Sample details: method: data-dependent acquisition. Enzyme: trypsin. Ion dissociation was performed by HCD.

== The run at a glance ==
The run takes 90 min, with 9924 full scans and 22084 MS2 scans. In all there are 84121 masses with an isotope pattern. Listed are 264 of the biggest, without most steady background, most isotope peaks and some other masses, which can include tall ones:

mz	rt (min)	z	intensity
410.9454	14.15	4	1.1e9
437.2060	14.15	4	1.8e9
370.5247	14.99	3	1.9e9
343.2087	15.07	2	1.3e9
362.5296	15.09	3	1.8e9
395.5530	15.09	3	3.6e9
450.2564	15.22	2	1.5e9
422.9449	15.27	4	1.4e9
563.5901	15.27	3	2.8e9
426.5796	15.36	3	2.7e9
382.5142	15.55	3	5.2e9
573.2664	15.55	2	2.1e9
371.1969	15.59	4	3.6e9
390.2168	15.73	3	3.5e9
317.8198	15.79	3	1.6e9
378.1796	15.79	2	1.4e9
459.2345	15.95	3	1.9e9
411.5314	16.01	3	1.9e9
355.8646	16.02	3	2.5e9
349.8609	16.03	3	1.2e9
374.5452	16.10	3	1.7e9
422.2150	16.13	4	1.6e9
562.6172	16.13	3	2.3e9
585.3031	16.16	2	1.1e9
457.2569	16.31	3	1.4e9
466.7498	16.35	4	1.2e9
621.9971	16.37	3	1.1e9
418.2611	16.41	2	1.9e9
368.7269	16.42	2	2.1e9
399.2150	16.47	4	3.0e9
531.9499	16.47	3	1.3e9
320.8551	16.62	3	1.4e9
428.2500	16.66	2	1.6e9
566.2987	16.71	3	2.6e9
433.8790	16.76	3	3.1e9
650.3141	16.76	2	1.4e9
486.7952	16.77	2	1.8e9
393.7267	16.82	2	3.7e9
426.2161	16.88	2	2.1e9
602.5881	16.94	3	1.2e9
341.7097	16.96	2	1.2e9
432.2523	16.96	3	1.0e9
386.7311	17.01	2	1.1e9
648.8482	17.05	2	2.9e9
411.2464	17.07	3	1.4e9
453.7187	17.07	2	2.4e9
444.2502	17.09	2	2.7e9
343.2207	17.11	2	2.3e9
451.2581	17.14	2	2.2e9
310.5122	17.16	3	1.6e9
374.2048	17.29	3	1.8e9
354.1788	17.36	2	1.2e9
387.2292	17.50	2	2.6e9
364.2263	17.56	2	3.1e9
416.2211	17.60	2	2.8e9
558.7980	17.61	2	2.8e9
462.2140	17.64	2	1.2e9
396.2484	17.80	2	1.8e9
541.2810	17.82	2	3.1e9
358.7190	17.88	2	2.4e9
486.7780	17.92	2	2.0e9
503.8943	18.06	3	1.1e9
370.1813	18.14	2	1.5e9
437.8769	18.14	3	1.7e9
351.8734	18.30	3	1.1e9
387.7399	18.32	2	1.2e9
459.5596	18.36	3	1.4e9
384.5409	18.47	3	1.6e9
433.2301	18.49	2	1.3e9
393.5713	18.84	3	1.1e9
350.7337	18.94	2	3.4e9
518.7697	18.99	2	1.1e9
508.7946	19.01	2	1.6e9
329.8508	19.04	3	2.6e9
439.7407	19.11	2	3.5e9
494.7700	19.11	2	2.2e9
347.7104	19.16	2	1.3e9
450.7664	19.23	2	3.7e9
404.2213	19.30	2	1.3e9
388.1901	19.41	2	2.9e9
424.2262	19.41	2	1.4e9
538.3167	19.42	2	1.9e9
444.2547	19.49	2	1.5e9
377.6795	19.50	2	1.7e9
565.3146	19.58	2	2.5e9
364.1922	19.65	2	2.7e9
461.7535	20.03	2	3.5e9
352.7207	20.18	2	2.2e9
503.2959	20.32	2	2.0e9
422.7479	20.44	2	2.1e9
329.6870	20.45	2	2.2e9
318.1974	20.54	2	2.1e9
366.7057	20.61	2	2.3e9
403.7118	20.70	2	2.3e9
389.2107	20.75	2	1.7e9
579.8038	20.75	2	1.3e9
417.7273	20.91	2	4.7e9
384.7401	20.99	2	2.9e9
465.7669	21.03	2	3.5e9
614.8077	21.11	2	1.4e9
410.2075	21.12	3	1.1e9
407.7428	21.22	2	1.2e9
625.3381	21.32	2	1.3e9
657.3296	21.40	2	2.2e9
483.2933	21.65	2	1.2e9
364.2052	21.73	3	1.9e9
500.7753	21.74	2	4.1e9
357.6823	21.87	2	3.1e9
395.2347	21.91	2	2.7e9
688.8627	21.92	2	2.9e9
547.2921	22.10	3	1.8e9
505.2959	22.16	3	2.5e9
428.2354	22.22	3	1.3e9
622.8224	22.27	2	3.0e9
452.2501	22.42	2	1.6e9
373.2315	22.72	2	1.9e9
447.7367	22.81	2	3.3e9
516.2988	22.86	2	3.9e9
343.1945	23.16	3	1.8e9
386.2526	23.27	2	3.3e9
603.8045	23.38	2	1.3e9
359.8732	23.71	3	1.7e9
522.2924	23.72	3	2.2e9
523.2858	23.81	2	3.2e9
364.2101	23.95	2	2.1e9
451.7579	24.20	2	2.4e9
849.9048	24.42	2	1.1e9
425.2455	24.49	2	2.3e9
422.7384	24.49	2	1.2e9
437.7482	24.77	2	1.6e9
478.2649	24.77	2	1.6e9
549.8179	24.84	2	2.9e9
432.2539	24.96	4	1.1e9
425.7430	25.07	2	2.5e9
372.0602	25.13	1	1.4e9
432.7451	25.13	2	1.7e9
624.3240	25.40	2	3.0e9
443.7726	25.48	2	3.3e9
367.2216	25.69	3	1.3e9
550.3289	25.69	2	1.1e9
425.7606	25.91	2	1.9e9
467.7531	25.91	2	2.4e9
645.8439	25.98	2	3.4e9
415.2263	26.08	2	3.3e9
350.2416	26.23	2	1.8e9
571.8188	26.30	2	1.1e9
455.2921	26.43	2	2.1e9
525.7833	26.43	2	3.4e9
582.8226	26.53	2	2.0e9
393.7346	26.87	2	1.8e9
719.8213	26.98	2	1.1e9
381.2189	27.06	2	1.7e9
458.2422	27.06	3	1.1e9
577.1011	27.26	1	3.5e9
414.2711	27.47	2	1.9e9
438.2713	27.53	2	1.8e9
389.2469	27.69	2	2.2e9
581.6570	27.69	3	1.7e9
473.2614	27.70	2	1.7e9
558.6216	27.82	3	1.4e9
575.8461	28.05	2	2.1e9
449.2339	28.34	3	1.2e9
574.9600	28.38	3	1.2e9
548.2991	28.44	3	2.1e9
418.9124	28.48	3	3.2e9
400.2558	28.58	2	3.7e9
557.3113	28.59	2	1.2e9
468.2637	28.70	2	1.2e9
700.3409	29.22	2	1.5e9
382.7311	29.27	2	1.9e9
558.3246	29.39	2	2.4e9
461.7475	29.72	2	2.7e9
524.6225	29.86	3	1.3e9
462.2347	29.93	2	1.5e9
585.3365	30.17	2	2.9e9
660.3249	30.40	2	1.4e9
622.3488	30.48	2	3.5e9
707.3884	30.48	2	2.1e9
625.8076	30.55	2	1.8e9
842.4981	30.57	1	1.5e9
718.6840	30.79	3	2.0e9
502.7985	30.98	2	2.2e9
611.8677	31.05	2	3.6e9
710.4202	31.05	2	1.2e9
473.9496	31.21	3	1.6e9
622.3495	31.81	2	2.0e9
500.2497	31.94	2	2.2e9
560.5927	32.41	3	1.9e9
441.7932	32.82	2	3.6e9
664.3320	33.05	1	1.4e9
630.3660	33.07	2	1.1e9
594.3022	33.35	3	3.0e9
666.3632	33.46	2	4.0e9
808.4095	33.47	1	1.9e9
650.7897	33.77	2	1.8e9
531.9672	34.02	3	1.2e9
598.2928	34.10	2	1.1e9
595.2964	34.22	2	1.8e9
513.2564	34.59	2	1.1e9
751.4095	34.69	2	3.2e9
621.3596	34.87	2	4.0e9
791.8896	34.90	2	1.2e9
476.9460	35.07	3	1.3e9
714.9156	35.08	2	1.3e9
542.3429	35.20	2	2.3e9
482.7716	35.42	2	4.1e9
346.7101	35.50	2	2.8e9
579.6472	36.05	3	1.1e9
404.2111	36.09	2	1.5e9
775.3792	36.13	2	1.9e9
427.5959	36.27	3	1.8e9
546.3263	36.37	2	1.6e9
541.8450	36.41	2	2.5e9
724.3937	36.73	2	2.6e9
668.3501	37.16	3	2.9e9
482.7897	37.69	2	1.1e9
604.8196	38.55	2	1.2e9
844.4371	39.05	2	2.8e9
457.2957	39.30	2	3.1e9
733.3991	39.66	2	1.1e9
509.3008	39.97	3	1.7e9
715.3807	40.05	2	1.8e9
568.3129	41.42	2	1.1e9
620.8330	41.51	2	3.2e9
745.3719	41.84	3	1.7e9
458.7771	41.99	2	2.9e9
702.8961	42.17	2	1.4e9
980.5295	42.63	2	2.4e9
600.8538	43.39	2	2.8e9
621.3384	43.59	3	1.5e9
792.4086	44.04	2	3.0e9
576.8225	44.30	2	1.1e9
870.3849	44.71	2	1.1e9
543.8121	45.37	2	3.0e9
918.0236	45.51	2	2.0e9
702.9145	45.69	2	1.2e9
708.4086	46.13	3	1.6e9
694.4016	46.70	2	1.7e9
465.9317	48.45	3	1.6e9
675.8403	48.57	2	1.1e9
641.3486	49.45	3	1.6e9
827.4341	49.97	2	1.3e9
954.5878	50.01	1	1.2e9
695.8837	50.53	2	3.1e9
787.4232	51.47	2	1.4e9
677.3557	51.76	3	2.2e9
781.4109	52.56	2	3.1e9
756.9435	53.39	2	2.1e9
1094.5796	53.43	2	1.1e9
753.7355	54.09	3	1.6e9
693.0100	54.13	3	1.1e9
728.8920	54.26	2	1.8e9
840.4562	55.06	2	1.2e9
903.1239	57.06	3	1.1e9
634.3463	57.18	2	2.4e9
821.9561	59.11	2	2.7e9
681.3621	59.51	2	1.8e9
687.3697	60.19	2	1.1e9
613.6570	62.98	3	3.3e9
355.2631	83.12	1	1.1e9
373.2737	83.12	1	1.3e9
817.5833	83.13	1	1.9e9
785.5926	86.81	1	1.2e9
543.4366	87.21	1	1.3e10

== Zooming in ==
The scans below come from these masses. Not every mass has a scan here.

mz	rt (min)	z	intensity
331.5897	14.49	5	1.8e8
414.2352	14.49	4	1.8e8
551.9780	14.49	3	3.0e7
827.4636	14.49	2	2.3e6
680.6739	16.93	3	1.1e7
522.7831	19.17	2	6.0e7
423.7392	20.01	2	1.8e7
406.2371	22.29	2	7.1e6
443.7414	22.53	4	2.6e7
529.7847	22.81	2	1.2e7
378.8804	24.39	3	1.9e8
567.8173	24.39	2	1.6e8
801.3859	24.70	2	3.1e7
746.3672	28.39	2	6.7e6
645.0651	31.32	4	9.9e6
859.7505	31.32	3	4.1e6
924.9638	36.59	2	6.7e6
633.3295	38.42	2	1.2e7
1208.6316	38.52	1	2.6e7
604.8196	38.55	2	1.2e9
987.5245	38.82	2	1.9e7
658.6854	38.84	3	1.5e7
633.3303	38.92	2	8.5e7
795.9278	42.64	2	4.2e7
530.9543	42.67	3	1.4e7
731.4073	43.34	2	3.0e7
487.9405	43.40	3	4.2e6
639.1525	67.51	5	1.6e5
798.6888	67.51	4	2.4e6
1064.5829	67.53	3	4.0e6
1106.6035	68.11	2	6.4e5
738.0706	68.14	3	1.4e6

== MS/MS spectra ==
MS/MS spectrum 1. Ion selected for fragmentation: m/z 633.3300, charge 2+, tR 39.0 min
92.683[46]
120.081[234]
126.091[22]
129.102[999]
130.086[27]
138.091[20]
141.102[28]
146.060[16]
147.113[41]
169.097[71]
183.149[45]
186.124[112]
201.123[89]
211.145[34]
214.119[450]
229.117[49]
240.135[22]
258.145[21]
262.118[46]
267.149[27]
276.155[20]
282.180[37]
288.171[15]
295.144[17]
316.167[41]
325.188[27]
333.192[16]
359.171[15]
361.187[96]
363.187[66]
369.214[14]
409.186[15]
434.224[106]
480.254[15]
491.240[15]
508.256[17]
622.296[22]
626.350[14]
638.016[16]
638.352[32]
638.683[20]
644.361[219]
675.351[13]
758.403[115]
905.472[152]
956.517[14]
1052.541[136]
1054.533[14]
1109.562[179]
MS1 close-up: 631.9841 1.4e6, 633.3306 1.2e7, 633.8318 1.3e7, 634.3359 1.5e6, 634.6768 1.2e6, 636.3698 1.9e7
Marked peaks: 129.102 (a1), 214.119 (b2), 120.081 (imm. F), 644.361 (y6), 1109.562 (y10), 905.472 (y8), 1052.541 (y9), 758.403 (y7), 186.124 (a2), 434.224 (y4), 361.187 (b3), 363.187 (y3), 262.118 (int. FN), 183.149 (int. PI-CO), 147.113 (y1), 282.180 (int. PIA), 211.145 (int. PI), 130.086 (y1-NH3), 325.188 (int. NPI), 267.149 (int. FF-CO), 622.296 (b5), 258.145 (y2-H2O), 276.155 (y2), 508.256 (b4), 295.144 (int. FF), 333.192 (a3), 359.171 (int. FNP), 409.186 (int. FFN), 626.350 (y6-H2O), 369.214 (int. PIAS)
Best hit: [Carbamidomethyl]-VGFFNPIASEK
Match probability: 0.85
Not ruled out: -

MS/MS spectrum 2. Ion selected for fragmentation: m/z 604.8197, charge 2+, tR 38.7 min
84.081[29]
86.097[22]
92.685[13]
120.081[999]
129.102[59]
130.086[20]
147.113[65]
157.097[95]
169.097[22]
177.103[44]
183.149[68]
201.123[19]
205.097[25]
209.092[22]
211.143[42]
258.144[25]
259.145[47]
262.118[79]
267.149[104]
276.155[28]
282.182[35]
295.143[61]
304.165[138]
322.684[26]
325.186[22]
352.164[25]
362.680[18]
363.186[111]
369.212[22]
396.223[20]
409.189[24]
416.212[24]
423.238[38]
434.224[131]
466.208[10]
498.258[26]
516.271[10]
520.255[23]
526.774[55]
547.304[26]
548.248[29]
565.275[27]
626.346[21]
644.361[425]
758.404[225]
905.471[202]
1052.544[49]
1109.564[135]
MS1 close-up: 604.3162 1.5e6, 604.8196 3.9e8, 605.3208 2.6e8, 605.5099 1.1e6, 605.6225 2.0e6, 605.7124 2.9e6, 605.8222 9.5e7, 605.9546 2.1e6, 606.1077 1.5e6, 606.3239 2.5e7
Relative to scan 1, the neutral mass is about 57.02 Da lighter. Shared peaks include scan 1's y2, y3, y4, y6, y7, y8, y9 and y10. Moved by the same mass: scan 1's b2 to 157.097, b3 to 304.165, b5 to 565.275.
Marked peaks: 120.081 (imm. F), 644.361 (y6), 758.404 (y7), 905.471 (y8), 304.165 (b3), 1109.564 (y10), 434.224 (y4), 363.186 (y3), 267.149 (int. FF-CO), 157.097 (b2), 262.118 (int. FN), 183.149 (int. PI-CO), 147.113 (y1), 295.143 (int. FF), 129.102 (a2), 526.774 (y9++), 1052.544 (y9), 177.103 (int. GF-CO), 211.143 (int. PI), 282.182 (int. PIA), 84.081 (imm. K-NH3), 548.248 (b5-NH3), 276.155 (y2), 565.275 (b5), 322.684 (y6++), 547.304 (y5), 498.258 (int. PIASE), 258.144 (y2-H2O), 352.164 (int. GFF), 205.097 (int. GF), 416.212 (y4-H2O), 409.189 (int. FFN), 325.186 (int. NPI), 369.212 (int. PIAS), 86.097 (imm. L/I), 626.346 (y6-H2O), 130.086 (y1-NH3), 396.223 (int. NPIA), 466.208 (int. GFFN)
Best hit: VGFFNPIASEK
Match probability: 0.99
Not ruled out: -

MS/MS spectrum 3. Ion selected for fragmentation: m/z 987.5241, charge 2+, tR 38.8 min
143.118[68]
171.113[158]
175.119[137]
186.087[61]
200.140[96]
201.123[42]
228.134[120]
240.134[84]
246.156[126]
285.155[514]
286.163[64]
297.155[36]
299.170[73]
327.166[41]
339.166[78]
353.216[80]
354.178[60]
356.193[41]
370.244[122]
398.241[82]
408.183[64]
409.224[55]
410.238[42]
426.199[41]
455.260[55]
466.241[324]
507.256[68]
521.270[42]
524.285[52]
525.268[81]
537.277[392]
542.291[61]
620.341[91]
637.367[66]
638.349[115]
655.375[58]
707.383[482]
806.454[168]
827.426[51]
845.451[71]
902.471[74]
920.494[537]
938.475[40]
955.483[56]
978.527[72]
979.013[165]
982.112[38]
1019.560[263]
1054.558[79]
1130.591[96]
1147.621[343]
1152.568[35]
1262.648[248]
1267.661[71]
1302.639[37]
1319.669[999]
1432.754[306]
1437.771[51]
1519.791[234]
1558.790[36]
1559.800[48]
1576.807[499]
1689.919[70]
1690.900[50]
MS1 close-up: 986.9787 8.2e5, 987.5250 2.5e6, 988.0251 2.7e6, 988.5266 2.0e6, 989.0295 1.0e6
Marked peaks: 1319.669 (y12), 920.494 (y8), 285.155 (b3), 1576.807 (y15), 707.383 (y6), 537.277 (y5), 1147.621 (y10), 466.241 (y4), 1432.754 (y13), 1019.560 (y9), 1262.648 (y11), 1519.791 (y14), 806.454 (y7), 979.013 (p-NH3++), 171.113 (b2), 175.119 (y1), 246.156 (y2), 370.244 (a4), 228.134 (int. NL), 638.349 (b7-NH3), 200.140 (int. NL-CO), 1130.591 (y10-NH3), 398.241 (b4), 525.268 (b6-NH3), 1054.558 (b11), 902.471 (y17++), 299.170 (int. ANL), 978.527 (p-H2O++), 1267.661 (b13), 845.451 (y16++), 143.118 (a2), 637.367 (b7-H2O), 186.087 (int. AN), 542.291 (b6), 655.375 (b7), 955.483 (b10), 455.260 (b5), 524.285 (b6-H2O), 827.426 (b9), 1437.771 (b14), 1559.800 (y15-H2O M+1), 201.123 (int. SL), 356.193 (int. ANLG), 1302.639 (y12-NH3), 1558.790 (y15-H2O)
Best hit: VANLGSLGDQVNVK[Acetyl]AGYAR
Match probability: 0.90
Not ruled out: -

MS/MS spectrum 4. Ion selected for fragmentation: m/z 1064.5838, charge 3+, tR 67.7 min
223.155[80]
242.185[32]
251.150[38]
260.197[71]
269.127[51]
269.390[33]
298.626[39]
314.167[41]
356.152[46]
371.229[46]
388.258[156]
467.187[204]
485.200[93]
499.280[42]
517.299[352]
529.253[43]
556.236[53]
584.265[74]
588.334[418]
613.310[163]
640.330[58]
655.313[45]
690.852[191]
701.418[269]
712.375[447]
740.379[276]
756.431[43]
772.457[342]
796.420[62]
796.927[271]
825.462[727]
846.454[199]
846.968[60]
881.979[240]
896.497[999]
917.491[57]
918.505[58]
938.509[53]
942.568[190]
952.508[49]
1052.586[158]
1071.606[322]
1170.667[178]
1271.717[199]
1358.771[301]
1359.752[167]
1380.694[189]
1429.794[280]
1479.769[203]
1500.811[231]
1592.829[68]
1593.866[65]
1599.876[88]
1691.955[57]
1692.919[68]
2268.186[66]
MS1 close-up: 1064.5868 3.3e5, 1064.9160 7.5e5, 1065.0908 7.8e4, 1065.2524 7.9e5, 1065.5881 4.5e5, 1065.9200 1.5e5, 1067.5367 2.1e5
Marked peaks: 896.497 (b8), 825.462 (b7), 712.375 (b6), 588.334 (y5), 517.299 (y4), 772.457 (y7), 1071.606 (y9), 1358.771 (y12), 1429.794 (y13), 740.379 (b14++), 796.927 (b15++), 701.418 (y6), 881.979 (b17++), 1500.811 (y14), 1479.769 (b14), 1271.717 (y11), 846.454 (b16++), 690.852 (b13++), 942.568 (y8), 1380.694 (b13), 1170.667 (y10), 613.310 (b5), 388.258 (y3), 485.200 (int. PNGSE), 1599.876 (y15), 223.155 (a2), 584.265 (int. PNGSEV), 260.197 (y2), 1592.829 (b15), 917.491 (b18++), 269.127 (int. PNG), 952.508 (b19-NH3++), 371.229 (y3-NH3), 499.280 (y4-H2O), 251.150 (b2), 242.185 (y2-H2O)
Best hit: HIYAQVIAPNGSEVLVAASTVEK[Acetyl]AIAEQLK
Match probability: 0.90
Not ruled out: -

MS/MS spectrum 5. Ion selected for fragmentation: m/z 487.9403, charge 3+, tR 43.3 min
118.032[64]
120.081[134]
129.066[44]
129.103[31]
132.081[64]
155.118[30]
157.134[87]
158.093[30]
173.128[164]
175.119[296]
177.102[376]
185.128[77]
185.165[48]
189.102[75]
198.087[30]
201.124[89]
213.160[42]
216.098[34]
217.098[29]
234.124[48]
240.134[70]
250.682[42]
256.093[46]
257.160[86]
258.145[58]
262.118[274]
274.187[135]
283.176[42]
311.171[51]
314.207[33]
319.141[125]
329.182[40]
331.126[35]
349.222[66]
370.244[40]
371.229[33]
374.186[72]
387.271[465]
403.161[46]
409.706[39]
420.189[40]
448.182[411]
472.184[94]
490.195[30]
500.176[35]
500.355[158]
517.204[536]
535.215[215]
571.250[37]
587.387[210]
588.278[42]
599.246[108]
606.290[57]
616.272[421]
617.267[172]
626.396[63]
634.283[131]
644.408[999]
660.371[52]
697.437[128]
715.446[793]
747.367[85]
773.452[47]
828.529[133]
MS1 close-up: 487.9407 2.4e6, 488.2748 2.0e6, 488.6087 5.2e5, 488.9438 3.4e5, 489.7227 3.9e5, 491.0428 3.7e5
Marked peaks: 644.408 (y6), 715.446 (y7), 517.204 (b5-H2O), 387.271 (y3), 616.272 (b6-H2O), 448.182 (b4), 177.102 (a1), 175.119 (y1), 262.118 (b2), 535.215 (b5), 587.387 (y5), 173.128 (int. SI-CO), 500.355 (y4), 274.187 (y2), 120.081 (imm. F), 828.529 (y8), 634.283 (b6), 697.437 (y7-H2O), 319.141 (b3), 201.124 (int. SI), 157.134 (int. LA-CO), 257.160 (y2-NH3), 747.367 (b7), 185.128 (int. LA), 240.134 (int. GSI-H2O), 349.222 (y7-H2O++), 626.396 (y6-H2O), 258.145 (int. GSI), 606.290 (a6), 185.165 (int. VL-CO), 234.124 (a2), 129.066 (int. AG), 213.160 (int. VL), 250.682 (y4++), 329.182 (int. LAGS), 370.244 (y3-NH3), 420.189 (a4), 331.126 (int. GGES), 216.098 (int. AGS), 314.207 (int. SII), 371.229 (int. SVLA), 198.087 (int. AGS-H2O), 158.093 (y1-NH3)
Best hit: [Carbamidomethyl]-FGGESVLAGSIIVR
Match probability: 0.75
Not ruled out: -

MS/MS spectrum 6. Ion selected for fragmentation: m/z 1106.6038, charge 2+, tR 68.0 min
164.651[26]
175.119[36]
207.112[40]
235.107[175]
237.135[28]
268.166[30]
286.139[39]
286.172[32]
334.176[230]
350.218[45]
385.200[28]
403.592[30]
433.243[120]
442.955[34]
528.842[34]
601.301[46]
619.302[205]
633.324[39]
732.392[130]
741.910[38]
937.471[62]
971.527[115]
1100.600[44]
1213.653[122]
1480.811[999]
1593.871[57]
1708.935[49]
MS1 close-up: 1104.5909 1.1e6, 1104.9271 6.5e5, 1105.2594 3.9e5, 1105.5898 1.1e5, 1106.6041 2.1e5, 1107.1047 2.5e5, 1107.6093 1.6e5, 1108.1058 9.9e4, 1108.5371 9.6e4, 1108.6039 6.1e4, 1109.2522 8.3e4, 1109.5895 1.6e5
Marked peaks: 1480.811 (y16), 334.176 (b3), 619.302 (b6), 235.107 (b2), 732.392 (b7), 1213.653 (y13), 433.243 (b4), 971.527 (y11), 1708.935 (y18), 601.301 (b6-H2O), 207.112 (a2), 286.139 (int. VAD), 175.119 (y1), 268.166 (int. IPG)
Best hit: SFVVADIPGLIEGAAEGAGLGIR
Match probability: 0.90
Not ruled out: -

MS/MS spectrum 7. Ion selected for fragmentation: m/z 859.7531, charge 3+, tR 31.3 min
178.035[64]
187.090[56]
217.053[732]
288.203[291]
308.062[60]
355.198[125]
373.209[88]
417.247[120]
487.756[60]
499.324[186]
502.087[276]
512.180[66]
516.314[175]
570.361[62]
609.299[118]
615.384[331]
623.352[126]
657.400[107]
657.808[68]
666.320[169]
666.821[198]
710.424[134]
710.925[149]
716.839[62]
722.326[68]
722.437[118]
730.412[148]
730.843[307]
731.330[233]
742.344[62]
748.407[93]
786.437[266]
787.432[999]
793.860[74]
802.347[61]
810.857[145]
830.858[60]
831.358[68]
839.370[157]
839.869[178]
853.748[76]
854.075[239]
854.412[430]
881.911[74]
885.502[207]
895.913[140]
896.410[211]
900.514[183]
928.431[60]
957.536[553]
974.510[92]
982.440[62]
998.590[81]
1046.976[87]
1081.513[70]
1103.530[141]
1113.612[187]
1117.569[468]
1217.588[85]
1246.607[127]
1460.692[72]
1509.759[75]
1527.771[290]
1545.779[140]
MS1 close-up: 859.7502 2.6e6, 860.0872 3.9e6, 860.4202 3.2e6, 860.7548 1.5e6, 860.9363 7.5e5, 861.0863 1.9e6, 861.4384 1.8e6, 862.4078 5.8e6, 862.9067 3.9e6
Marked peaks: 787.432 (y7), 957.536 (y9), 1117.569 (y10), 854.412 (p-NH3+++ M+1), 615.384 (y5), 730.843 (b12++), 288.203 (y2), 854.075 (p-NH3+++), 896.410 (b15++ M+1), 666.821 (b11++ M+1), 900.514 (y8), 839.869 (b14++ M+1), 516.314 (y4), 666.320 (b11++), 839.370 (b14++), 730.412 (y6), 810.857 (b13++), 895.913 (b15++), 1246.607 (y11), 623.352 (b5), 355.198 (b3-H2O), 417.247 (y3), 609.299 (b10++), 974.510 (b8), 373.209 (b3), 1217.588 (b10), 853.748 (p-H2O+++), 793.860 (y14-NH3++), 1460.692 (b12), 657.808 (b11-NH3++), 722.326 (b12-NH3++), 831.358 (b14-NH3++ M+1), 802.347 (b13-NH3++), 830.858 (b14-NH3++), 487.756 (b8++)
Best hit: TTK[Acetyl]LHVHDENNEC[Carbamidomethyl]GIGDVVEIR
Match probability: 0.80
Not ruled out: [Acetyl]-TTKLHVHDENNEC[Carbamidomethyl]GIGDVVEIR [0.10]

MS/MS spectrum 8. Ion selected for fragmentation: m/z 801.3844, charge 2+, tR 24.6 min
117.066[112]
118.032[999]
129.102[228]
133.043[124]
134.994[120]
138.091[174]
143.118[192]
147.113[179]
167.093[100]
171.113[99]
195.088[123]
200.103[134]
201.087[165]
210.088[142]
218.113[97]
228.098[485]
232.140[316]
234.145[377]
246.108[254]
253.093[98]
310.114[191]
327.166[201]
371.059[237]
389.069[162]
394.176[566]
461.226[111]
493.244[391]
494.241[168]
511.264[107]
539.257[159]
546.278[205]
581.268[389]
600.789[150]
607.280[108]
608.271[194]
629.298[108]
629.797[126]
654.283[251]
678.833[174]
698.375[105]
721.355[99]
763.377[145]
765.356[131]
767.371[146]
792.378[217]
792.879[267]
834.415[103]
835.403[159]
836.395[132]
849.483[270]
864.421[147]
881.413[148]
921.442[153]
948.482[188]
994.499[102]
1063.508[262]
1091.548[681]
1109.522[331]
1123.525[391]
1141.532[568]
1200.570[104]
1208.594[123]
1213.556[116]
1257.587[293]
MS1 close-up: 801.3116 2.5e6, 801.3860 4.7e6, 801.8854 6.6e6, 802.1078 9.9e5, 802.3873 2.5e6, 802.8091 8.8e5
Marked peaks: 394.176 (y3), 228.098 (b2-H2O), 493.244 (y4), 234.145 (y2), 1109.522 (b10), 1257.587 (y11), 792.879 (p-H2O++ M+1), 1063.508 (y9), 246.108 (b2), 654.283 (b6), 129.102 (y1-H2O), 792.378 (p-H2O++), 327.166 (b3-H2O), 608.271 (y5), 310.114 (int. GHD), 948.482 (y8), 147.113 (y1), 678.833 (y12++), 539.257 (b5), 835.403 (y7), 600.789 (y10++), 881.413 (b8), 767.371 (b7), 629.797 (y11++ M+1), 133.043 (imm. C(cam)), 1208.594 (b11), 195.088 (int. GH), 117.066 (a1), 629.298 (y11++), 511.264 (a5), 1200.570 (y10), 994.499 (b9), 167.093 (int. GH-CO), 721.355 (y6), 253.093 (int. HD), 218.113 (a2)
Best hit: [Carbamidomethyl]-STVGHDLNLDVC[Carbamidomethyl]SK
Match probability: 0.60
Not ruled out: -

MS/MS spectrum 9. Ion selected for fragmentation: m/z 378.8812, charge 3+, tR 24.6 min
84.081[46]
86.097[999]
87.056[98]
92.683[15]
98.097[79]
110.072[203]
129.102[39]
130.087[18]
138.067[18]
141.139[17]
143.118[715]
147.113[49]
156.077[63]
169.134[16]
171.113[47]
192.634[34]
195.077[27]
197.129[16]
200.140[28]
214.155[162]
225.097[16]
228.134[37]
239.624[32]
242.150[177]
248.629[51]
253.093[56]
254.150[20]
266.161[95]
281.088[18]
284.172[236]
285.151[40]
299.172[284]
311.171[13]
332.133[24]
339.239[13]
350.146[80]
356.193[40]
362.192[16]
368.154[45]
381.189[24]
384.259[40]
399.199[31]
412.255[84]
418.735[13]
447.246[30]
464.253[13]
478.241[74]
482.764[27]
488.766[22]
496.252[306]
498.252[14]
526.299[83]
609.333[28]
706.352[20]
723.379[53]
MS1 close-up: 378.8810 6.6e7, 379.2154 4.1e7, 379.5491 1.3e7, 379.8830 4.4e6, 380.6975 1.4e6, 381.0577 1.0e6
Marked peaks: 86.097 (imm. L/I), 143.118 (a1), 496.252 (y4), 299.172 (b3), 284.172 (y2), 110.072 (imm. H), 242.150 (b2), 214.155 (a2), 87.056 (imm. N), 266.161 (y2-H2O), 412.255 (b4), 526.299 (b5), 350.146 (int. PDH), 478.241 (y4-H2O), 253.093 (int. DH), 723.379 (y6), 248.629 (y4++), 147.113 (y1), 171.113 (b1), 84.081 (imm. K-NH3), 384.259 (a4), 356.193 (int. AGIN), 129.102 (y1-H2O), 228.134 (int. IN), 239.624 (y4-H2O++), 399.199 (y3), 447.246 (y8++), 609.333 (y5), 200.140 (int. IN-CO), 482.764 (y9++), 381.189 (y3-H2O), 706.352 (y6-NH3), 130.087 (y1-NH3), 362.192 (y6++), 225.097 (int. DH-CO), 418.735 (y7++)
Best hit: [Carbamidomethyl]-IAGINIPDHK
Match probability: 0.90
Not ruled out: -

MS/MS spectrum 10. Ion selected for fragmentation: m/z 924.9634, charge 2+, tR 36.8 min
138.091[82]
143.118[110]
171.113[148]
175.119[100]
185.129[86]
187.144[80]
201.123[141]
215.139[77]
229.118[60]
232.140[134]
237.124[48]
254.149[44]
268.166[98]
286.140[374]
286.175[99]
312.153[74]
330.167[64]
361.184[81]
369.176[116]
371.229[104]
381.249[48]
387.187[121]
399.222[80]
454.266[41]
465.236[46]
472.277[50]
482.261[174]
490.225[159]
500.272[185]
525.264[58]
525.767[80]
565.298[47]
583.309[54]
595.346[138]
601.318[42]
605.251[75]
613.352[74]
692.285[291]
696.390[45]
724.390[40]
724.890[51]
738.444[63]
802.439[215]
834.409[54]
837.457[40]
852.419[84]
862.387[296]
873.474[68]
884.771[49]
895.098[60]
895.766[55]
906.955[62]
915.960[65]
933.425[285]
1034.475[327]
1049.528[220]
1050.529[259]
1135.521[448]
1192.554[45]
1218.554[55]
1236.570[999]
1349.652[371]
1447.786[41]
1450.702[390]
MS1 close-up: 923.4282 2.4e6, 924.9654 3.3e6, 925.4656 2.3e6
Marked peaks: 1236.570 (y11), 1135.521 (y10), 1450.702 (y13), 286.140 (b3), 1349.652 (y12), 1034.475 (y9), 862.387 (y7), 692.285 (y6), 933.425 (y8), 500.272 (b5), 482.261 (b5-H2O), 490.225 (y4), 171.113 (b2), 201.123 (int. LD-CO), 595.346 (b6-H2O), 232.140 (y2), 143.118 (a2), 371.229 (a4), 175.119 (y1), 361.184 (y3), 187.144 (int. IT-CO), 399.222 (b4), 215.139 (int. IT), 605.251 (y5), 312.153 (int. DIT-H2O), 613.352 (b6), 915.960 (p-H2O++), 330.167 (int. DIT), 229.118 (int. LD), 1218.554 (y11-H2O), 472.277 (a5), 696.390 (b7-H2O)
Best hit: GLDITITTTAK[Acetyl]SDEEGR
Match probability: 0.90
Not ruled out: -

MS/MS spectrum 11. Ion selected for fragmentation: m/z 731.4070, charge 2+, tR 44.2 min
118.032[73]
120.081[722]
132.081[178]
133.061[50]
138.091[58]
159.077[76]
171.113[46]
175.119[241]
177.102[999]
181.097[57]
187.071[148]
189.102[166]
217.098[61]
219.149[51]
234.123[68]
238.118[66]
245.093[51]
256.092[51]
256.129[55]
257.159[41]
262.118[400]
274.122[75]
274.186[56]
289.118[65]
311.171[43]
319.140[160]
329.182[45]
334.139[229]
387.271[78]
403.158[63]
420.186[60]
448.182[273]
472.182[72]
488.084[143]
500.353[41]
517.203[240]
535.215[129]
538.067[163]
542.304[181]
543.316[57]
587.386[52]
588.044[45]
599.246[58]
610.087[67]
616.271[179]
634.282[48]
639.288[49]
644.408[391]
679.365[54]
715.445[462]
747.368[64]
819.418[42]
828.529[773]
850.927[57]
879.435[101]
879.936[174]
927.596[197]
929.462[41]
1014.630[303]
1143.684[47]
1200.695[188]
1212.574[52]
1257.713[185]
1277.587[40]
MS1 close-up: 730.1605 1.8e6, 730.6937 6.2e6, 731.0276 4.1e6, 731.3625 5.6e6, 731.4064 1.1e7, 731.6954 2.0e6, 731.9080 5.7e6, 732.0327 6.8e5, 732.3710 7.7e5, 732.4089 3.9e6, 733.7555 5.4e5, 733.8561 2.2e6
Marked peaks: 177.102 (a1), 828.529 (y8), 120.081 (imm. F), 715.445 (y7), 262.118 (b2), 644.408 (y6), 1014.630 (y10), 448.182 (b4), 175.119 (y1), 517.203 (b5-H2O), 927.596 (y9), 1200.695 (y12), 1257.713 (y13), 616.271 (b6-H2O), 319.140 (b3), 187.071 (int. GE), 535.215 (b5), 387.271 (y3), 159.077 (int. GE-CO), 234.123 (a2), 747.368 (b7), 420.186 (a4), 274.186 (y2), 587.386 (y5), 634.282 (b6), 329.182 (int. LAGS), 257.159 (y2-NH3), 500.353 (y4)
Best hit: [Carbamidomethyl]-FGGESVLAGSIIVR
Match probability: 0.85
Not ruled out: -

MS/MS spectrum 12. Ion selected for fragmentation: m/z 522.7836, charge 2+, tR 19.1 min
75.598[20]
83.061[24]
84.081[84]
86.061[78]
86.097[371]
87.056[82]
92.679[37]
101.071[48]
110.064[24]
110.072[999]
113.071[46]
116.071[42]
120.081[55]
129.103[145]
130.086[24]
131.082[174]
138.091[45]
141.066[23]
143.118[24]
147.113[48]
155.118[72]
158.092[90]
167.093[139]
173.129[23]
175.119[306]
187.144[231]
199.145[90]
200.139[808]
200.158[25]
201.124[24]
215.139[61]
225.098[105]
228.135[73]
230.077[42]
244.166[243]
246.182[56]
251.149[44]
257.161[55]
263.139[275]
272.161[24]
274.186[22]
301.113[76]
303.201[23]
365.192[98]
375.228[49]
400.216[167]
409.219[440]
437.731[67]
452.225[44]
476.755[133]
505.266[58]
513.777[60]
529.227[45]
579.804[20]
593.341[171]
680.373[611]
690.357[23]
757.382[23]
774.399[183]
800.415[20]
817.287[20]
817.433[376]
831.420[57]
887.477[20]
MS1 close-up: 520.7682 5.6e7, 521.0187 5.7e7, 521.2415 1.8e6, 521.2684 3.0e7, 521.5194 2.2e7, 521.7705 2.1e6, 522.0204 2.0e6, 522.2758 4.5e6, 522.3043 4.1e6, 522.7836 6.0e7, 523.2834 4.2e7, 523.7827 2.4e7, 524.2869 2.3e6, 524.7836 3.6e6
Marked peaks: 110.072 (imm. H), 200.139 (a2), 680.373 (y6), 409.219 (y7++), 817.433 (y7), 86.097 (imm. L/I), 175.119 (y1), 593.341 (y5), 400.216 (y7-H2O++), 225.098 (int. HS), 365.192 (b3), 158.092 (y1-NH3), 87.056 (a1), 228.135 (b2), 513.777 (p-H2O++), 120.081 (imm. F), 257.161 (y2-NH3), 251.149 (int. LH), 452.225 (b4), 201.124 (int. TV), 173.129 (int. TV-CO), 274.186 (y2)
Best hit: [Carbamidomethyl]-GLHSAFTVR
Match probability: 0.70
Not ruled out: -

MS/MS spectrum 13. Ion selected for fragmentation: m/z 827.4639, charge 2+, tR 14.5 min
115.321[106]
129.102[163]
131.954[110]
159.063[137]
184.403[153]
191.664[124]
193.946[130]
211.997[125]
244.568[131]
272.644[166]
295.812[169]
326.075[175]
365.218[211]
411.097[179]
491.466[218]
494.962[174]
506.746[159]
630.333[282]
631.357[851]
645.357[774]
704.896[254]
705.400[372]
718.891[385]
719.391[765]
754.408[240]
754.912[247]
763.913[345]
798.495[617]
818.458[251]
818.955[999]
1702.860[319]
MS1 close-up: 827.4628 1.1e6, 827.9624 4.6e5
Marked peaks: 818.955 (p-NH3++), 645.357 (b12++), 798.495 (b7), 718.891 (b13++), 630.333 (y6), 818.458 (p-H2O++), 754.912 (b14++ M+1), 754.408 (b14++), 365.218 (y3), 129.102 (y1-H2O)
Best hit: KANRVTKPEAGHFAK
Match probability: 0.90
Not ruled out: -

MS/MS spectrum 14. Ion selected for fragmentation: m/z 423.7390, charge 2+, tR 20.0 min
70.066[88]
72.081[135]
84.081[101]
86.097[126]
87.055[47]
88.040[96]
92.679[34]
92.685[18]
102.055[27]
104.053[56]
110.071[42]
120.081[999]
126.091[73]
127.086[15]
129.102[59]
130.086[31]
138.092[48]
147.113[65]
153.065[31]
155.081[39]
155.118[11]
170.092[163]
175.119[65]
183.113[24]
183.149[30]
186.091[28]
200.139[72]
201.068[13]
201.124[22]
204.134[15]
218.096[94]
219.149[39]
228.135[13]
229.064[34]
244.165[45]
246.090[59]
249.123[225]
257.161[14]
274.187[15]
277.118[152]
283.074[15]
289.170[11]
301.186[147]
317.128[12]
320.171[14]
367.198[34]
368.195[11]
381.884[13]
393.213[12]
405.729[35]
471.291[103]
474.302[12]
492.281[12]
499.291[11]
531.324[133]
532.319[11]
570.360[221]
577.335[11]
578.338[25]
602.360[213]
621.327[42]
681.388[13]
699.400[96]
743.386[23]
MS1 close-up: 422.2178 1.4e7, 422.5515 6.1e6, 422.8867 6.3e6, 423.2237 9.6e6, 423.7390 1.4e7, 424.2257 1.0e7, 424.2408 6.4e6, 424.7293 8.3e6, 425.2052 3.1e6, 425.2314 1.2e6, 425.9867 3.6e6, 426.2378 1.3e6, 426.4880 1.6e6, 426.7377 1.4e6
Marked peaks: 120.081 (imm. F), 249.123 (a2), 570.360 (y5), 277.118 (b2), 301.186 (y3), 72.081 (imm. V), 471.291 (y4), 84.081 (imm. K-NH3), 699.400 (y6), 70.066 (imm. P), 126.091 (imm. K(ac)-NH3), 200.139 (int. K[Acetyl]G-CO), 147.113 (y1), 129.102 (y1-H2O), 244.165 (y2), 155.081 (int. GP), 130.086 (y1-NH3), 102.055 (imm. E), 127.086 (int. GP-CO), 681.388 (y6-H2O), 228.135 (int. K[Acetyl]G)
Best hit: FEVK[Acetyl]GPK
Match probability: 0.90
Not ruled out: -

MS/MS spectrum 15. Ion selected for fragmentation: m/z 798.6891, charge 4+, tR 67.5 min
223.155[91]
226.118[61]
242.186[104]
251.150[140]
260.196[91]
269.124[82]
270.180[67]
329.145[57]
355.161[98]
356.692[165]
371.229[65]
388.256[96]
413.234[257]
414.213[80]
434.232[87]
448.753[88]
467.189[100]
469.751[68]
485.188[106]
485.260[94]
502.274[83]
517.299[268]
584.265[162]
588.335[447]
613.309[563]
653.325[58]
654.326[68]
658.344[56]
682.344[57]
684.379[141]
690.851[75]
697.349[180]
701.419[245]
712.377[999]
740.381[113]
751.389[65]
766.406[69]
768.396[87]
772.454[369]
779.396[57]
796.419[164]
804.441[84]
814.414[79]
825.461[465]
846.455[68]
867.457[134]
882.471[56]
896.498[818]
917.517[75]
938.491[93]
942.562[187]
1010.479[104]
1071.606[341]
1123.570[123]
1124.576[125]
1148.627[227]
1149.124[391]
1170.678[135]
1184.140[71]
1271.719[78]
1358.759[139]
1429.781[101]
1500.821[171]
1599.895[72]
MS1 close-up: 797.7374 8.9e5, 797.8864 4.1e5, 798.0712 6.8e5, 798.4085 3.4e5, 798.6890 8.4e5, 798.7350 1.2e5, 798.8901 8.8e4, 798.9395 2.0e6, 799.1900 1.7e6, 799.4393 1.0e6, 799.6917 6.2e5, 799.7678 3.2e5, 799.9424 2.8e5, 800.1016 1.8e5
Same neutral mass as scan 4, at another charge and at about the same time. The peaks in common include that scan's y8, y9, y10, y11, y12, y13, y14 and y15.
Marked peaks: 712.377 (b6), 896.498 (b8), 613.309 (b5), 825.461 (b7), 588.335 (y5), 1149.124 (y22++ M+1), 772.454 (y7), 1071.606 (y9), 517.299 (y4), 413.234 (b7++), 701.419 (y6), 1148.627 (y22++), 942.562 (y8), 1500.821 (y14), 356.692 (b6++), 584.265 (int. PNGSEV), 684.379 (a6), 251.150 (b2), 1358.759 (y12), 1170.678 (y10), 740.381 (b14++), 242.186 (y2-H2O), 1429.781 (y13), 388.256 (y3), 260.196 (y2), 223.155 (a2), 448.753 (b8++), 269.124 (int. PNG), 414.213 (b3), 1271.719 (y11), 690.851 (b13++), 1599.895 (y15), 1184.140 (y23++), 846.455 (b16++), 371.229 (y3-NH3), 329.145 (int. AEQ)
Best hit: HIYAQVIAPNGSEVLVAASTVEK[Acetyl]AIAEQLK
Match probability: 0.90
Not ruled out: -

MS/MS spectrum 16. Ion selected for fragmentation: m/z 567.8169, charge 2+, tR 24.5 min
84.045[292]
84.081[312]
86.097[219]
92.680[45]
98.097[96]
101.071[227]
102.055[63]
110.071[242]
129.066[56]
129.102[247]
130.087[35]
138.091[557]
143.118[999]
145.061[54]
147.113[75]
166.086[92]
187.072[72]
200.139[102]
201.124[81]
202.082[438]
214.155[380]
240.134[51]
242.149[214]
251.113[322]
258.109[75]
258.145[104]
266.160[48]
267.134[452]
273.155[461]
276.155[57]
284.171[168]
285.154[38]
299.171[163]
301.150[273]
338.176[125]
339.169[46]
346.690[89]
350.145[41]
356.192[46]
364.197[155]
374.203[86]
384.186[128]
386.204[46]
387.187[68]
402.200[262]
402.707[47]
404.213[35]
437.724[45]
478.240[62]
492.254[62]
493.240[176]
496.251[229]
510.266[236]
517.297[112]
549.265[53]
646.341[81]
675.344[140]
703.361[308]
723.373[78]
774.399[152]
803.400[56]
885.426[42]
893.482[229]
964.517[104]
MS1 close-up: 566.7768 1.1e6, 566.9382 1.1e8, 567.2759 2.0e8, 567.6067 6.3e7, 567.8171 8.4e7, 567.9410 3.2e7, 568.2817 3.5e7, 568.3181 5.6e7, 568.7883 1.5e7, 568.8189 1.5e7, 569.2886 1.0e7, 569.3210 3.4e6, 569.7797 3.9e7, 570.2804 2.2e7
Same neutral mass as scan 9, in a different charge state and at about the same time. Recurring here: scan 9's b2, b3, y1, y2, y4 and y6.
Marked peaks: 143.118 (a1), 214.155 (a2), 84.081 (imm. K-NH3), 129.102 (y1-H2O), 110.071 (imm. H), 496.251 (y4), 893.482 (y8), 86.097 (imm. L/I), 242.149 (b2), 284.171 (y2), 299.171 (b3), 964.517 (y9), 723.373 (y6), 147.113 (y1), 478.240 (y4-H2O), 266.160 (y2-H2O), 356.192 (int. AGIN), 350.145 (int. PDH), 285.154 (int. GIN), 130.087 (y1-NH3)
Best hit: [Carbamidomethyl]-IAGINIPDHK
Match probability: 0.85
Not ruled out: -

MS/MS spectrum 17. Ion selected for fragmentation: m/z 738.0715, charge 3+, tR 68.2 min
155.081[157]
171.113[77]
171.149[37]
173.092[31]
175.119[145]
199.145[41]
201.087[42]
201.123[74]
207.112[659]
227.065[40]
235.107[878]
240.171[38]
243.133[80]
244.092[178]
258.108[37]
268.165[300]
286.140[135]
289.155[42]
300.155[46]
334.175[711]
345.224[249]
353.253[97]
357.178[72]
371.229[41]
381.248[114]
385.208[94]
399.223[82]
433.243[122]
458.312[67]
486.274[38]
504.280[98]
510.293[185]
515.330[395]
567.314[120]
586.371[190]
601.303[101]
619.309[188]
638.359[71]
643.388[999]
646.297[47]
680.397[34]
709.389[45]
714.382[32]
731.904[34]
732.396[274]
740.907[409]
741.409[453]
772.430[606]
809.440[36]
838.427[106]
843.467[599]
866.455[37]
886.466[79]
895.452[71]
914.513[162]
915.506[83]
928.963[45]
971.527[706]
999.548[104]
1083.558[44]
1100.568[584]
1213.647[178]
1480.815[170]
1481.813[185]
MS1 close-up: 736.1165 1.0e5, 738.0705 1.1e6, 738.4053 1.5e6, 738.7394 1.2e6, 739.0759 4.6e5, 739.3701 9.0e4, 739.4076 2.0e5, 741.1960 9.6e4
The same neutral mass as scan 6, in a different charge state and at about the same time. The peaks in common include scan 6's b3, b4, b6, b7, y1, y11, y13 and y16.
Marked peaks: 643.388 (y7), 235.107 (b2), 334.175 (b3), 971.527 (y11), 207.112 (a2), 772.430 (y8), 843.467 (y9), 1100.568 (y12), 741.409 (y16++ M+1), 740.907 (y16++), 515.330 (y5), 268.165 (int. IPG), 732.396 (b7), 345.224 (y3), 586.371 (y6), 619.309 (b6), 510.293 (int. PGLIE), 1481.813 (y16 M+1), 1213.647 (y13), 1480.815 (y16), 914.513 (y10), 155.081 (int. PG), 175.119 (y1), 286.140 (int. VAD), 433.243 (b4), 567.314 (int. PGLIEG), 381.248 (int. IPGL), 999.548 (b10), 601.303 (b6-H2O), 504.280 (b5), 385.208 (int. VVAD), 399.223 (int. VADI), 243.133 (int. IE), 886.466 (b9), 171.113 (int. VA), 458.312 (y4), 300.155 (int. ADI), 201.087 (int. AE), 199.145 (int. VV), 258.108 (int. EGA), 171.149 (int. VV-CO), 731.904 (y16-H2O++), 714.382 (b7-H2O), 173.092 (int. AE-CO)
Best hit: SFVVADIPGLIEGAAEGAGLGIR
Match probability: 0.99
Not ruled out: -

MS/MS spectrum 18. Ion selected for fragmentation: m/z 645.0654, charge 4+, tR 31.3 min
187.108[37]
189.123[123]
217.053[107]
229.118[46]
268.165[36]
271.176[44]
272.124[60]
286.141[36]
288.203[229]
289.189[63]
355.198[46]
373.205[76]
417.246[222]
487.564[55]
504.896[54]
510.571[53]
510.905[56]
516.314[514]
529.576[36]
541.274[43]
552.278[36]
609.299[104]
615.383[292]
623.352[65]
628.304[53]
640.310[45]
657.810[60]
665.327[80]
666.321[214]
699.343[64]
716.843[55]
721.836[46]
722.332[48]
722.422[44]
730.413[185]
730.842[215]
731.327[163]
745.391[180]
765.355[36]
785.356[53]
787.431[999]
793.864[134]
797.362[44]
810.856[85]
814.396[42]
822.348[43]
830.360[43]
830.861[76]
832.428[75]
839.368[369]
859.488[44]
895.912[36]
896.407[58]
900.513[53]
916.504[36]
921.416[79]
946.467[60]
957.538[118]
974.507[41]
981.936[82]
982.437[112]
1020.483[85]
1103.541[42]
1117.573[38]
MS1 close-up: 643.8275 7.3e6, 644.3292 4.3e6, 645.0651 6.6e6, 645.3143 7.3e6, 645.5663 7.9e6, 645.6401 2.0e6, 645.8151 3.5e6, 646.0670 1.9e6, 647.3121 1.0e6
Marked peaks: 787.431 (y7), 516.314 (y4), 839.368 (b14++), 615.383 (y5), 288.203 (y2), 417.246 (y3), 730.842 (b12++), 666.321 (b11++), 730.413 (y6), 793.864 (y14-NH3++), 957.538 (y9), 982.437 (b17++ M+1), 609.299 (b10++), 810.856 (b13++), 981.936 (b17++), 373.205 (b3), 830.861 (b14-NH3++), 623.352 (b5), 272.124 (int. GDV), 657.810 (b11-NH3++), 896.407 (b15++ M+1), 487.564 (b12+++), 900.513 (y8), 722.332 (b12-NH3++), 721.836 (b12-H2O++), 229.118 (int. VE), 355.198 (b3-H2O), 271.176 (y2-NH3), 722.422 (b6), 830.360 (b14-H2O++), 1103.541 (b9), 974.507 (b8), 1117.573 (y10), 187.108 (b3++), 286.141 (int. IGD), 895.912 (b15++), 552.278 (b9++)
Best hit: TTK[Acetyl]LHVHDENNEC[Carbamidomethyl]GIGDVVEIR
Match probability: 0.80
Not ruled out: [Acetyl]-TTKLHVHDENNEC[Carbamidomethyl]GIGDVVEIR [0.05]

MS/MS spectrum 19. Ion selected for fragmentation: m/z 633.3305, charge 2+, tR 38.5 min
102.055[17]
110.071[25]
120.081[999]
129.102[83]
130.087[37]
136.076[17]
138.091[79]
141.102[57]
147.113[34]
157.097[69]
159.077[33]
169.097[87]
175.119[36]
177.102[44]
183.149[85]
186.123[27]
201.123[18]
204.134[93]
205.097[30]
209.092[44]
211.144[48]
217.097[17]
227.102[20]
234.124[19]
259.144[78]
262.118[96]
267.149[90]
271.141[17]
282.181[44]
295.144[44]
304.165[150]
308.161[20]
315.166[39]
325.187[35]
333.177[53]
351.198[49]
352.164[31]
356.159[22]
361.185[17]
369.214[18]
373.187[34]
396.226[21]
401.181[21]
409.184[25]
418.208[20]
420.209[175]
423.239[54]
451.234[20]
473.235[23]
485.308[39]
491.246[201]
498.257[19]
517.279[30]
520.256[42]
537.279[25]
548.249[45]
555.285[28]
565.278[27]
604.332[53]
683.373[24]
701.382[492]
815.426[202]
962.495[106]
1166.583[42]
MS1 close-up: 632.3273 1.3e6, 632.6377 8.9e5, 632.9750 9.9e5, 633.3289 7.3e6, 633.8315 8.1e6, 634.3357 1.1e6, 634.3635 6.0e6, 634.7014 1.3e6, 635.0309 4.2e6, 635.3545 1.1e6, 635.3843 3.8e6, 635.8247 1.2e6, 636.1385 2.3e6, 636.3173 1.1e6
Relative to scan 2, the neutral mass is about 57.02 Da heavier. Recurring here: that scan's b2, b3, b5 and y1. Shifted by that mass: scan 2's y2 to 333.177, y3 to 420.209, y4 to 491.246, y5 to 604.332, y6 to 701.382.
Marked peaks: 120.081 (imm. F), 701.382 (y6), 815.426 (y7), 491.246 (y4), 420.209 (y3), 304.165 (b3), 962.495 (y8), 262.118 (int. FN), 267.149 (int. FF-CO), 183.149 (int. PI-CO), 129.102 (a2), 157.097 (b2), 423.239 (a4), 333.177 (y2), 604.332 (y5), 351.198 (y6++), 211.144 (int. PI), 548.249 (b5-NH3), 282.181 (int. PIA), 177.102 (int. GF-CO), 295.144 (int. FF), 1166.583 (y10), 315.166 (y2-H2O), 130.087 (y1-NH3), 325.187 (int. NPI), 147.113 (y1), 159.077 (int. AS), 352.164 (int. GFF), 205.097 (int. GF), 555.285 (y9++), 565.278 (b5), 537.279 (a5), 409.184 (int. FFN), 683.373 (y6-H2O), 473.235 (y4-H2O), 396.226 (int. NPIA), 451.234 (b4), 234.124 (int. FN-CO), 369.214 (int. PIAS)
Best hit: VGFFNPIASE[Carbamidomethyl]K
Match probability: 0.75
Not ruled out: -

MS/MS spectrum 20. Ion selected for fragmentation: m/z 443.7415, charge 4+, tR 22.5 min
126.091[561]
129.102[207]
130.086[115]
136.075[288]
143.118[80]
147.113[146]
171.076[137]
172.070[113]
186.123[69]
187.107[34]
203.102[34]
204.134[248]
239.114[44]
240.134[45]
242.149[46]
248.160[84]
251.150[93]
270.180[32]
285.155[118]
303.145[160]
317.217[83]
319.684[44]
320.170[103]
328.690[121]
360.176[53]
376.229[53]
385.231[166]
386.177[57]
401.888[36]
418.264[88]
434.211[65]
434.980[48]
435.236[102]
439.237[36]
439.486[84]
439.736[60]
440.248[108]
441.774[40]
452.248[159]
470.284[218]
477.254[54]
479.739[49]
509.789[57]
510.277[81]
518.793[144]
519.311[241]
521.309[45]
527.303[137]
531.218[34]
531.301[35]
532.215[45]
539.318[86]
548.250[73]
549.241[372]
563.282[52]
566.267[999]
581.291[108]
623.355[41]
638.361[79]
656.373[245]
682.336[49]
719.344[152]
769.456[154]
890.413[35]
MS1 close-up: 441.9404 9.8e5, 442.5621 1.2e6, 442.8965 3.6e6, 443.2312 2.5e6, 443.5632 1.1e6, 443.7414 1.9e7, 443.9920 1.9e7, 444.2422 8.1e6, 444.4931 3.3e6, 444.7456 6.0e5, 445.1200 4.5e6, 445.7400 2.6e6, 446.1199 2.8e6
Marked peaks: 126.091 (imm. K(ac)-NH3), 549.241 (b4), 136.075 (imm. Y), 204.134 (y2), 656.373 (y6), 519.311 (y5), 470.284 (y9++), 129.102 (y1-H2O), 385.231 (y7++), 303.145 (b2-NH3), 769.456 (y7), 719.344 (b5), 147.113 (y1), 518.793 (y10-NH3++), 527.303 (y10++), 328.690 (y6++), 285.155 (int. K[Acetyl]N), 130.086 (y1-NH3), 172.070 (int. NG), 320.170 (b2), 251.150 (int. IH), 418.264 (y4), 439.486 (p-NH3++++), 317.217 (y3), 143.118 (imm. K(ac)), 638.361 (y6-H2O), 186.123 (y2-H2O), 434.211 (b3), 439.736 (p-NH3++++ M+1), 386.177 (int. RND), 360.176 (b5++), 376.229 (y7-H2O++), 532.215 (b4-NH3), 319.684 (y6-H2O++), 239.114 (int. HT), 441.774 (y8++), 439.237 (p-H2O++++), 890.413 (b7), 187.107 (y2-NH3), 203.102 (int. TT)
Best hit: YRNDK[Acetyl]NGIIHTTIGK
Match probability: 0.90
Not ruled out: -

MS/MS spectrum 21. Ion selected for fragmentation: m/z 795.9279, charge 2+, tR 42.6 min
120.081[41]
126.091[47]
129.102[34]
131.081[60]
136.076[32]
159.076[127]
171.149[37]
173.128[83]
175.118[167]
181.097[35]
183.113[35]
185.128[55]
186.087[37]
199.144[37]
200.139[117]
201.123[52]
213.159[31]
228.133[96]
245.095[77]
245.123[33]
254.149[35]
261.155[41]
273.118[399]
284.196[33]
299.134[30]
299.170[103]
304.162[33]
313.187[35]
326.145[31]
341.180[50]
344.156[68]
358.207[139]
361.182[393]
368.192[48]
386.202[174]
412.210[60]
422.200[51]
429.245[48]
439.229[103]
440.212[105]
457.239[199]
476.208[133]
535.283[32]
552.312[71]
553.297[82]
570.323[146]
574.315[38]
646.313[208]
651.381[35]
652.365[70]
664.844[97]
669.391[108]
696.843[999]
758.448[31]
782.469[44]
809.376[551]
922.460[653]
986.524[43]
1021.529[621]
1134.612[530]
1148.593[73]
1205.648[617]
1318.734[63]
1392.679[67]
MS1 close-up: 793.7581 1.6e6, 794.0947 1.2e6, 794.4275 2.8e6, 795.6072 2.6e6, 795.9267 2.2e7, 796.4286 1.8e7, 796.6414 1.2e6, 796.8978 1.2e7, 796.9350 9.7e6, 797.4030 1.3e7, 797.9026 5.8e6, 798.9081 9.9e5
Marked peaks: 922.460 (y7), 1021.529 (y8), 1205.648 (y10), 809.376 (y6), 1134.612 (y9), 273.118 (b3), 361.182 (y3), 646.313 (y5), 457.239 (b5), 386.202 (b4), 175.118 (y1), 570.323 (b6), 358.207 (a4), 476.208 (y4), 159.076 (b2), 200.139 (int. NI-CO), 669.391 (b7), 440.212 (b5-NH3), 299.170 (int. ANI), 439.229 (b5-H2O), 228.133 (int. NI), 553.297 (b6-NH3), 552.312 (b6-H2O), 652.365 (b7-NH3), 344.156 (y3-NH3), 1318.734 (y11), 131.081 (a2), 185.128 (int. IA), 368.192 (b4-H2O), 429.245 (a5), 126.091 (imm. K(ac)-NH3), 782.469 (b8), 186.087 (int. AN), 651.381 (b7-H2O), 304.162 (y2), 284.196 (int. ALV), 245.123 (a3), 136.076 (imm. Y), 213.159 (int. LV)
Best hit: SANIALVLYK[Acetyl]DGER
Match probability: 0.90
Not ruled out: -

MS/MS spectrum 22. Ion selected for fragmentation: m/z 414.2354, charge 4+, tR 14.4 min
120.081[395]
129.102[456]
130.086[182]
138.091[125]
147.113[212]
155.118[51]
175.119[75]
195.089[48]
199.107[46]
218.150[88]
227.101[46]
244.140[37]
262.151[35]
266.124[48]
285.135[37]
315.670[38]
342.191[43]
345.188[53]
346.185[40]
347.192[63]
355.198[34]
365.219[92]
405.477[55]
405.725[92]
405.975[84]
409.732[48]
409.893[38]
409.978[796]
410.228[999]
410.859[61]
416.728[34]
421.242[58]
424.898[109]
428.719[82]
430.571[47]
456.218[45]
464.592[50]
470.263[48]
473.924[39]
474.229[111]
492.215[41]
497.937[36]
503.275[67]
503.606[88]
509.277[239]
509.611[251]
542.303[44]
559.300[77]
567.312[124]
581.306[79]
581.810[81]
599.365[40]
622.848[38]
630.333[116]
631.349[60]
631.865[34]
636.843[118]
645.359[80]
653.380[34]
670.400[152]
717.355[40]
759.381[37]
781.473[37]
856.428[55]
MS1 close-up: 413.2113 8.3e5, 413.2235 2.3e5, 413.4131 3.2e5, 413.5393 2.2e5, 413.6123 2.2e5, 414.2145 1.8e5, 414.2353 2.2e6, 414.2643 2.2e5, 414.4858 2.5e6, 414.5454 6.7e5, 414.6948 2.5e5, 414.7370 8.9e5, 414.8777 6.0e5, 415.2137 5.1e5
Same neutral mass as scan 13, at another charge and at about the same time. Recurring here: that scan's b12++, y3 and y6.
Marked peaks: 410.228 (p-NH3++++ M+1), 409.978 (p-NH3++++), 129.102 (y1-H2O), 120.081 (imm. F), 509.611 (y14+++ M+1), 509.277 (y14+++), 147.113 (y1), 130.086 (y1-NH3), 670.400 (b6), 636.843 (b12-NH3++), 630.333 (y6), 365.219 (y3), 503.606 (b14+++ M+1), 218.150 (y2), 428.719 (y8++), 645.359 (b12++), 559.300 (y5), 503.275 (b14+++), 856.428 (y8), 409.732 (p-H2O++++), 266.124 (int. AGH), 195.089 (int. GH), 430.571 (b12+++), 227.101 (int. PE), 199.107 (int. PE-CO), 315.670 (y6++), 781.473 (b7-NH3), 285.135 (int. HF), 759.381 (y7), 355.198 (int. KPE), 653.380 (b6-NH3)
Best hit: KANRVTKPEAGHFAK
Match probability: 0.99
Not ruled out: -

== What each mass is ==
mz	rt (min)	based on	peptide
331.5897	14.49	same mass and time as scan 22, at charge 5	KANRVTKPEAGHFAK
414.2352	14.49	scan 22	KANRVTKPEAGHFAK
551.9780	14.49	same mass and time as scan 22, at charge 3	KANRVTKPEAGHFAK
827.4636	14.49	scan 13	KANRVTKPEAGHFAK
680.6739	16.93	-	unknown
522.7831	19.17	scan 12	[Carbamidomethyl]-GLHSAFTVR (uncertain)
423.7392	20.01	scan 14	FEVK[Acetyl]GPK
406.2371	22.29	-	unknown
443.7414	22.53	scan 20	YRNDK[Acetyl]NGIIHTTIGK
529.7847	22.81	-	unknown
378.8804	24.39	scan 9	[Carbamidomethyl]-IAGINIPDHK
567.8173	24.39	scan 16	[Carbamidomethyl]-IAGINIPDHK
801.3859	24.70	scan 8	[Carbamidomethyl]-STVGHDLNLDVC[Carbamidomethyl]SK (uncertain)
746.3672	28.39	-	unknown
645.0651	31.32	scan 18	TTK[Acetyl]LHVHDENNEC[Carbamidomethyl]GIGDVVEIR (site uncertain)
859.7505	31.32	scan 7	TTK[Acetyl]LHVHDENNEC[Carbamidomethyl]GIGDVVEIR (site uncertain)
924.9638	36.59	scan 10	GLDITITTTAK[Acetyl]SDEEGR
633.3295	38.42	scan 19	VGFFNPIASE[Carbamidomethyl]K (uncertain)
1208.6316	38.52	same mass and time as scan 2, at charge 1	VGFFNPIASEK
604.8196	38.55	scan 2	VGFFNPIASEK
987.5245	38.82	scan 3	VANLGSLGDQVNVK[Acetyl]AGYAR
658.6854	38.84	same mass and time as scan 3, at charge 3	VANLGSLGDQVNVK[Acetyl]AGYAR
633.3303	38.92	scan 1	[Carbamidomethyl]-VGFFNPIASEK
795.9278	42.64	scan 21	SANIALVLYK[Acetyl]DGER
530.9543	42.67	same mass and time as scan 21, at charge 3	SANIALVLYK[Acetyl]DGER
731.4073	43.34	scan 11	[Carbamidomethyl]-FGGESVLAGSIIVR
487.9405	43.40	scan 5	[Carbamidomethyl]-FGGESVLAGSIIVR (uncertain)
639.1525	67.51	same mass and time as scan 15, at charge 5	HIYAQVIAPNGSEVLVAASTVEK[Acetyl]AIAEQLK
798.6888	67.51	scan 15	HIYAQVIAPNGSEVLVAASTVEK[Acetyl]AIAEQLK
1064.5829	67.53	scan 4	HIYAQVIAPNGSEVLVAASTVEK[Acetyl]AIAEQLK
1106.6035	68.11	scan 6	SFVVADIPGLIEGAAEGAGLGIR
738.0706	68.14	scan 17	SFVVADIPGLIEGAAEGAGLGIR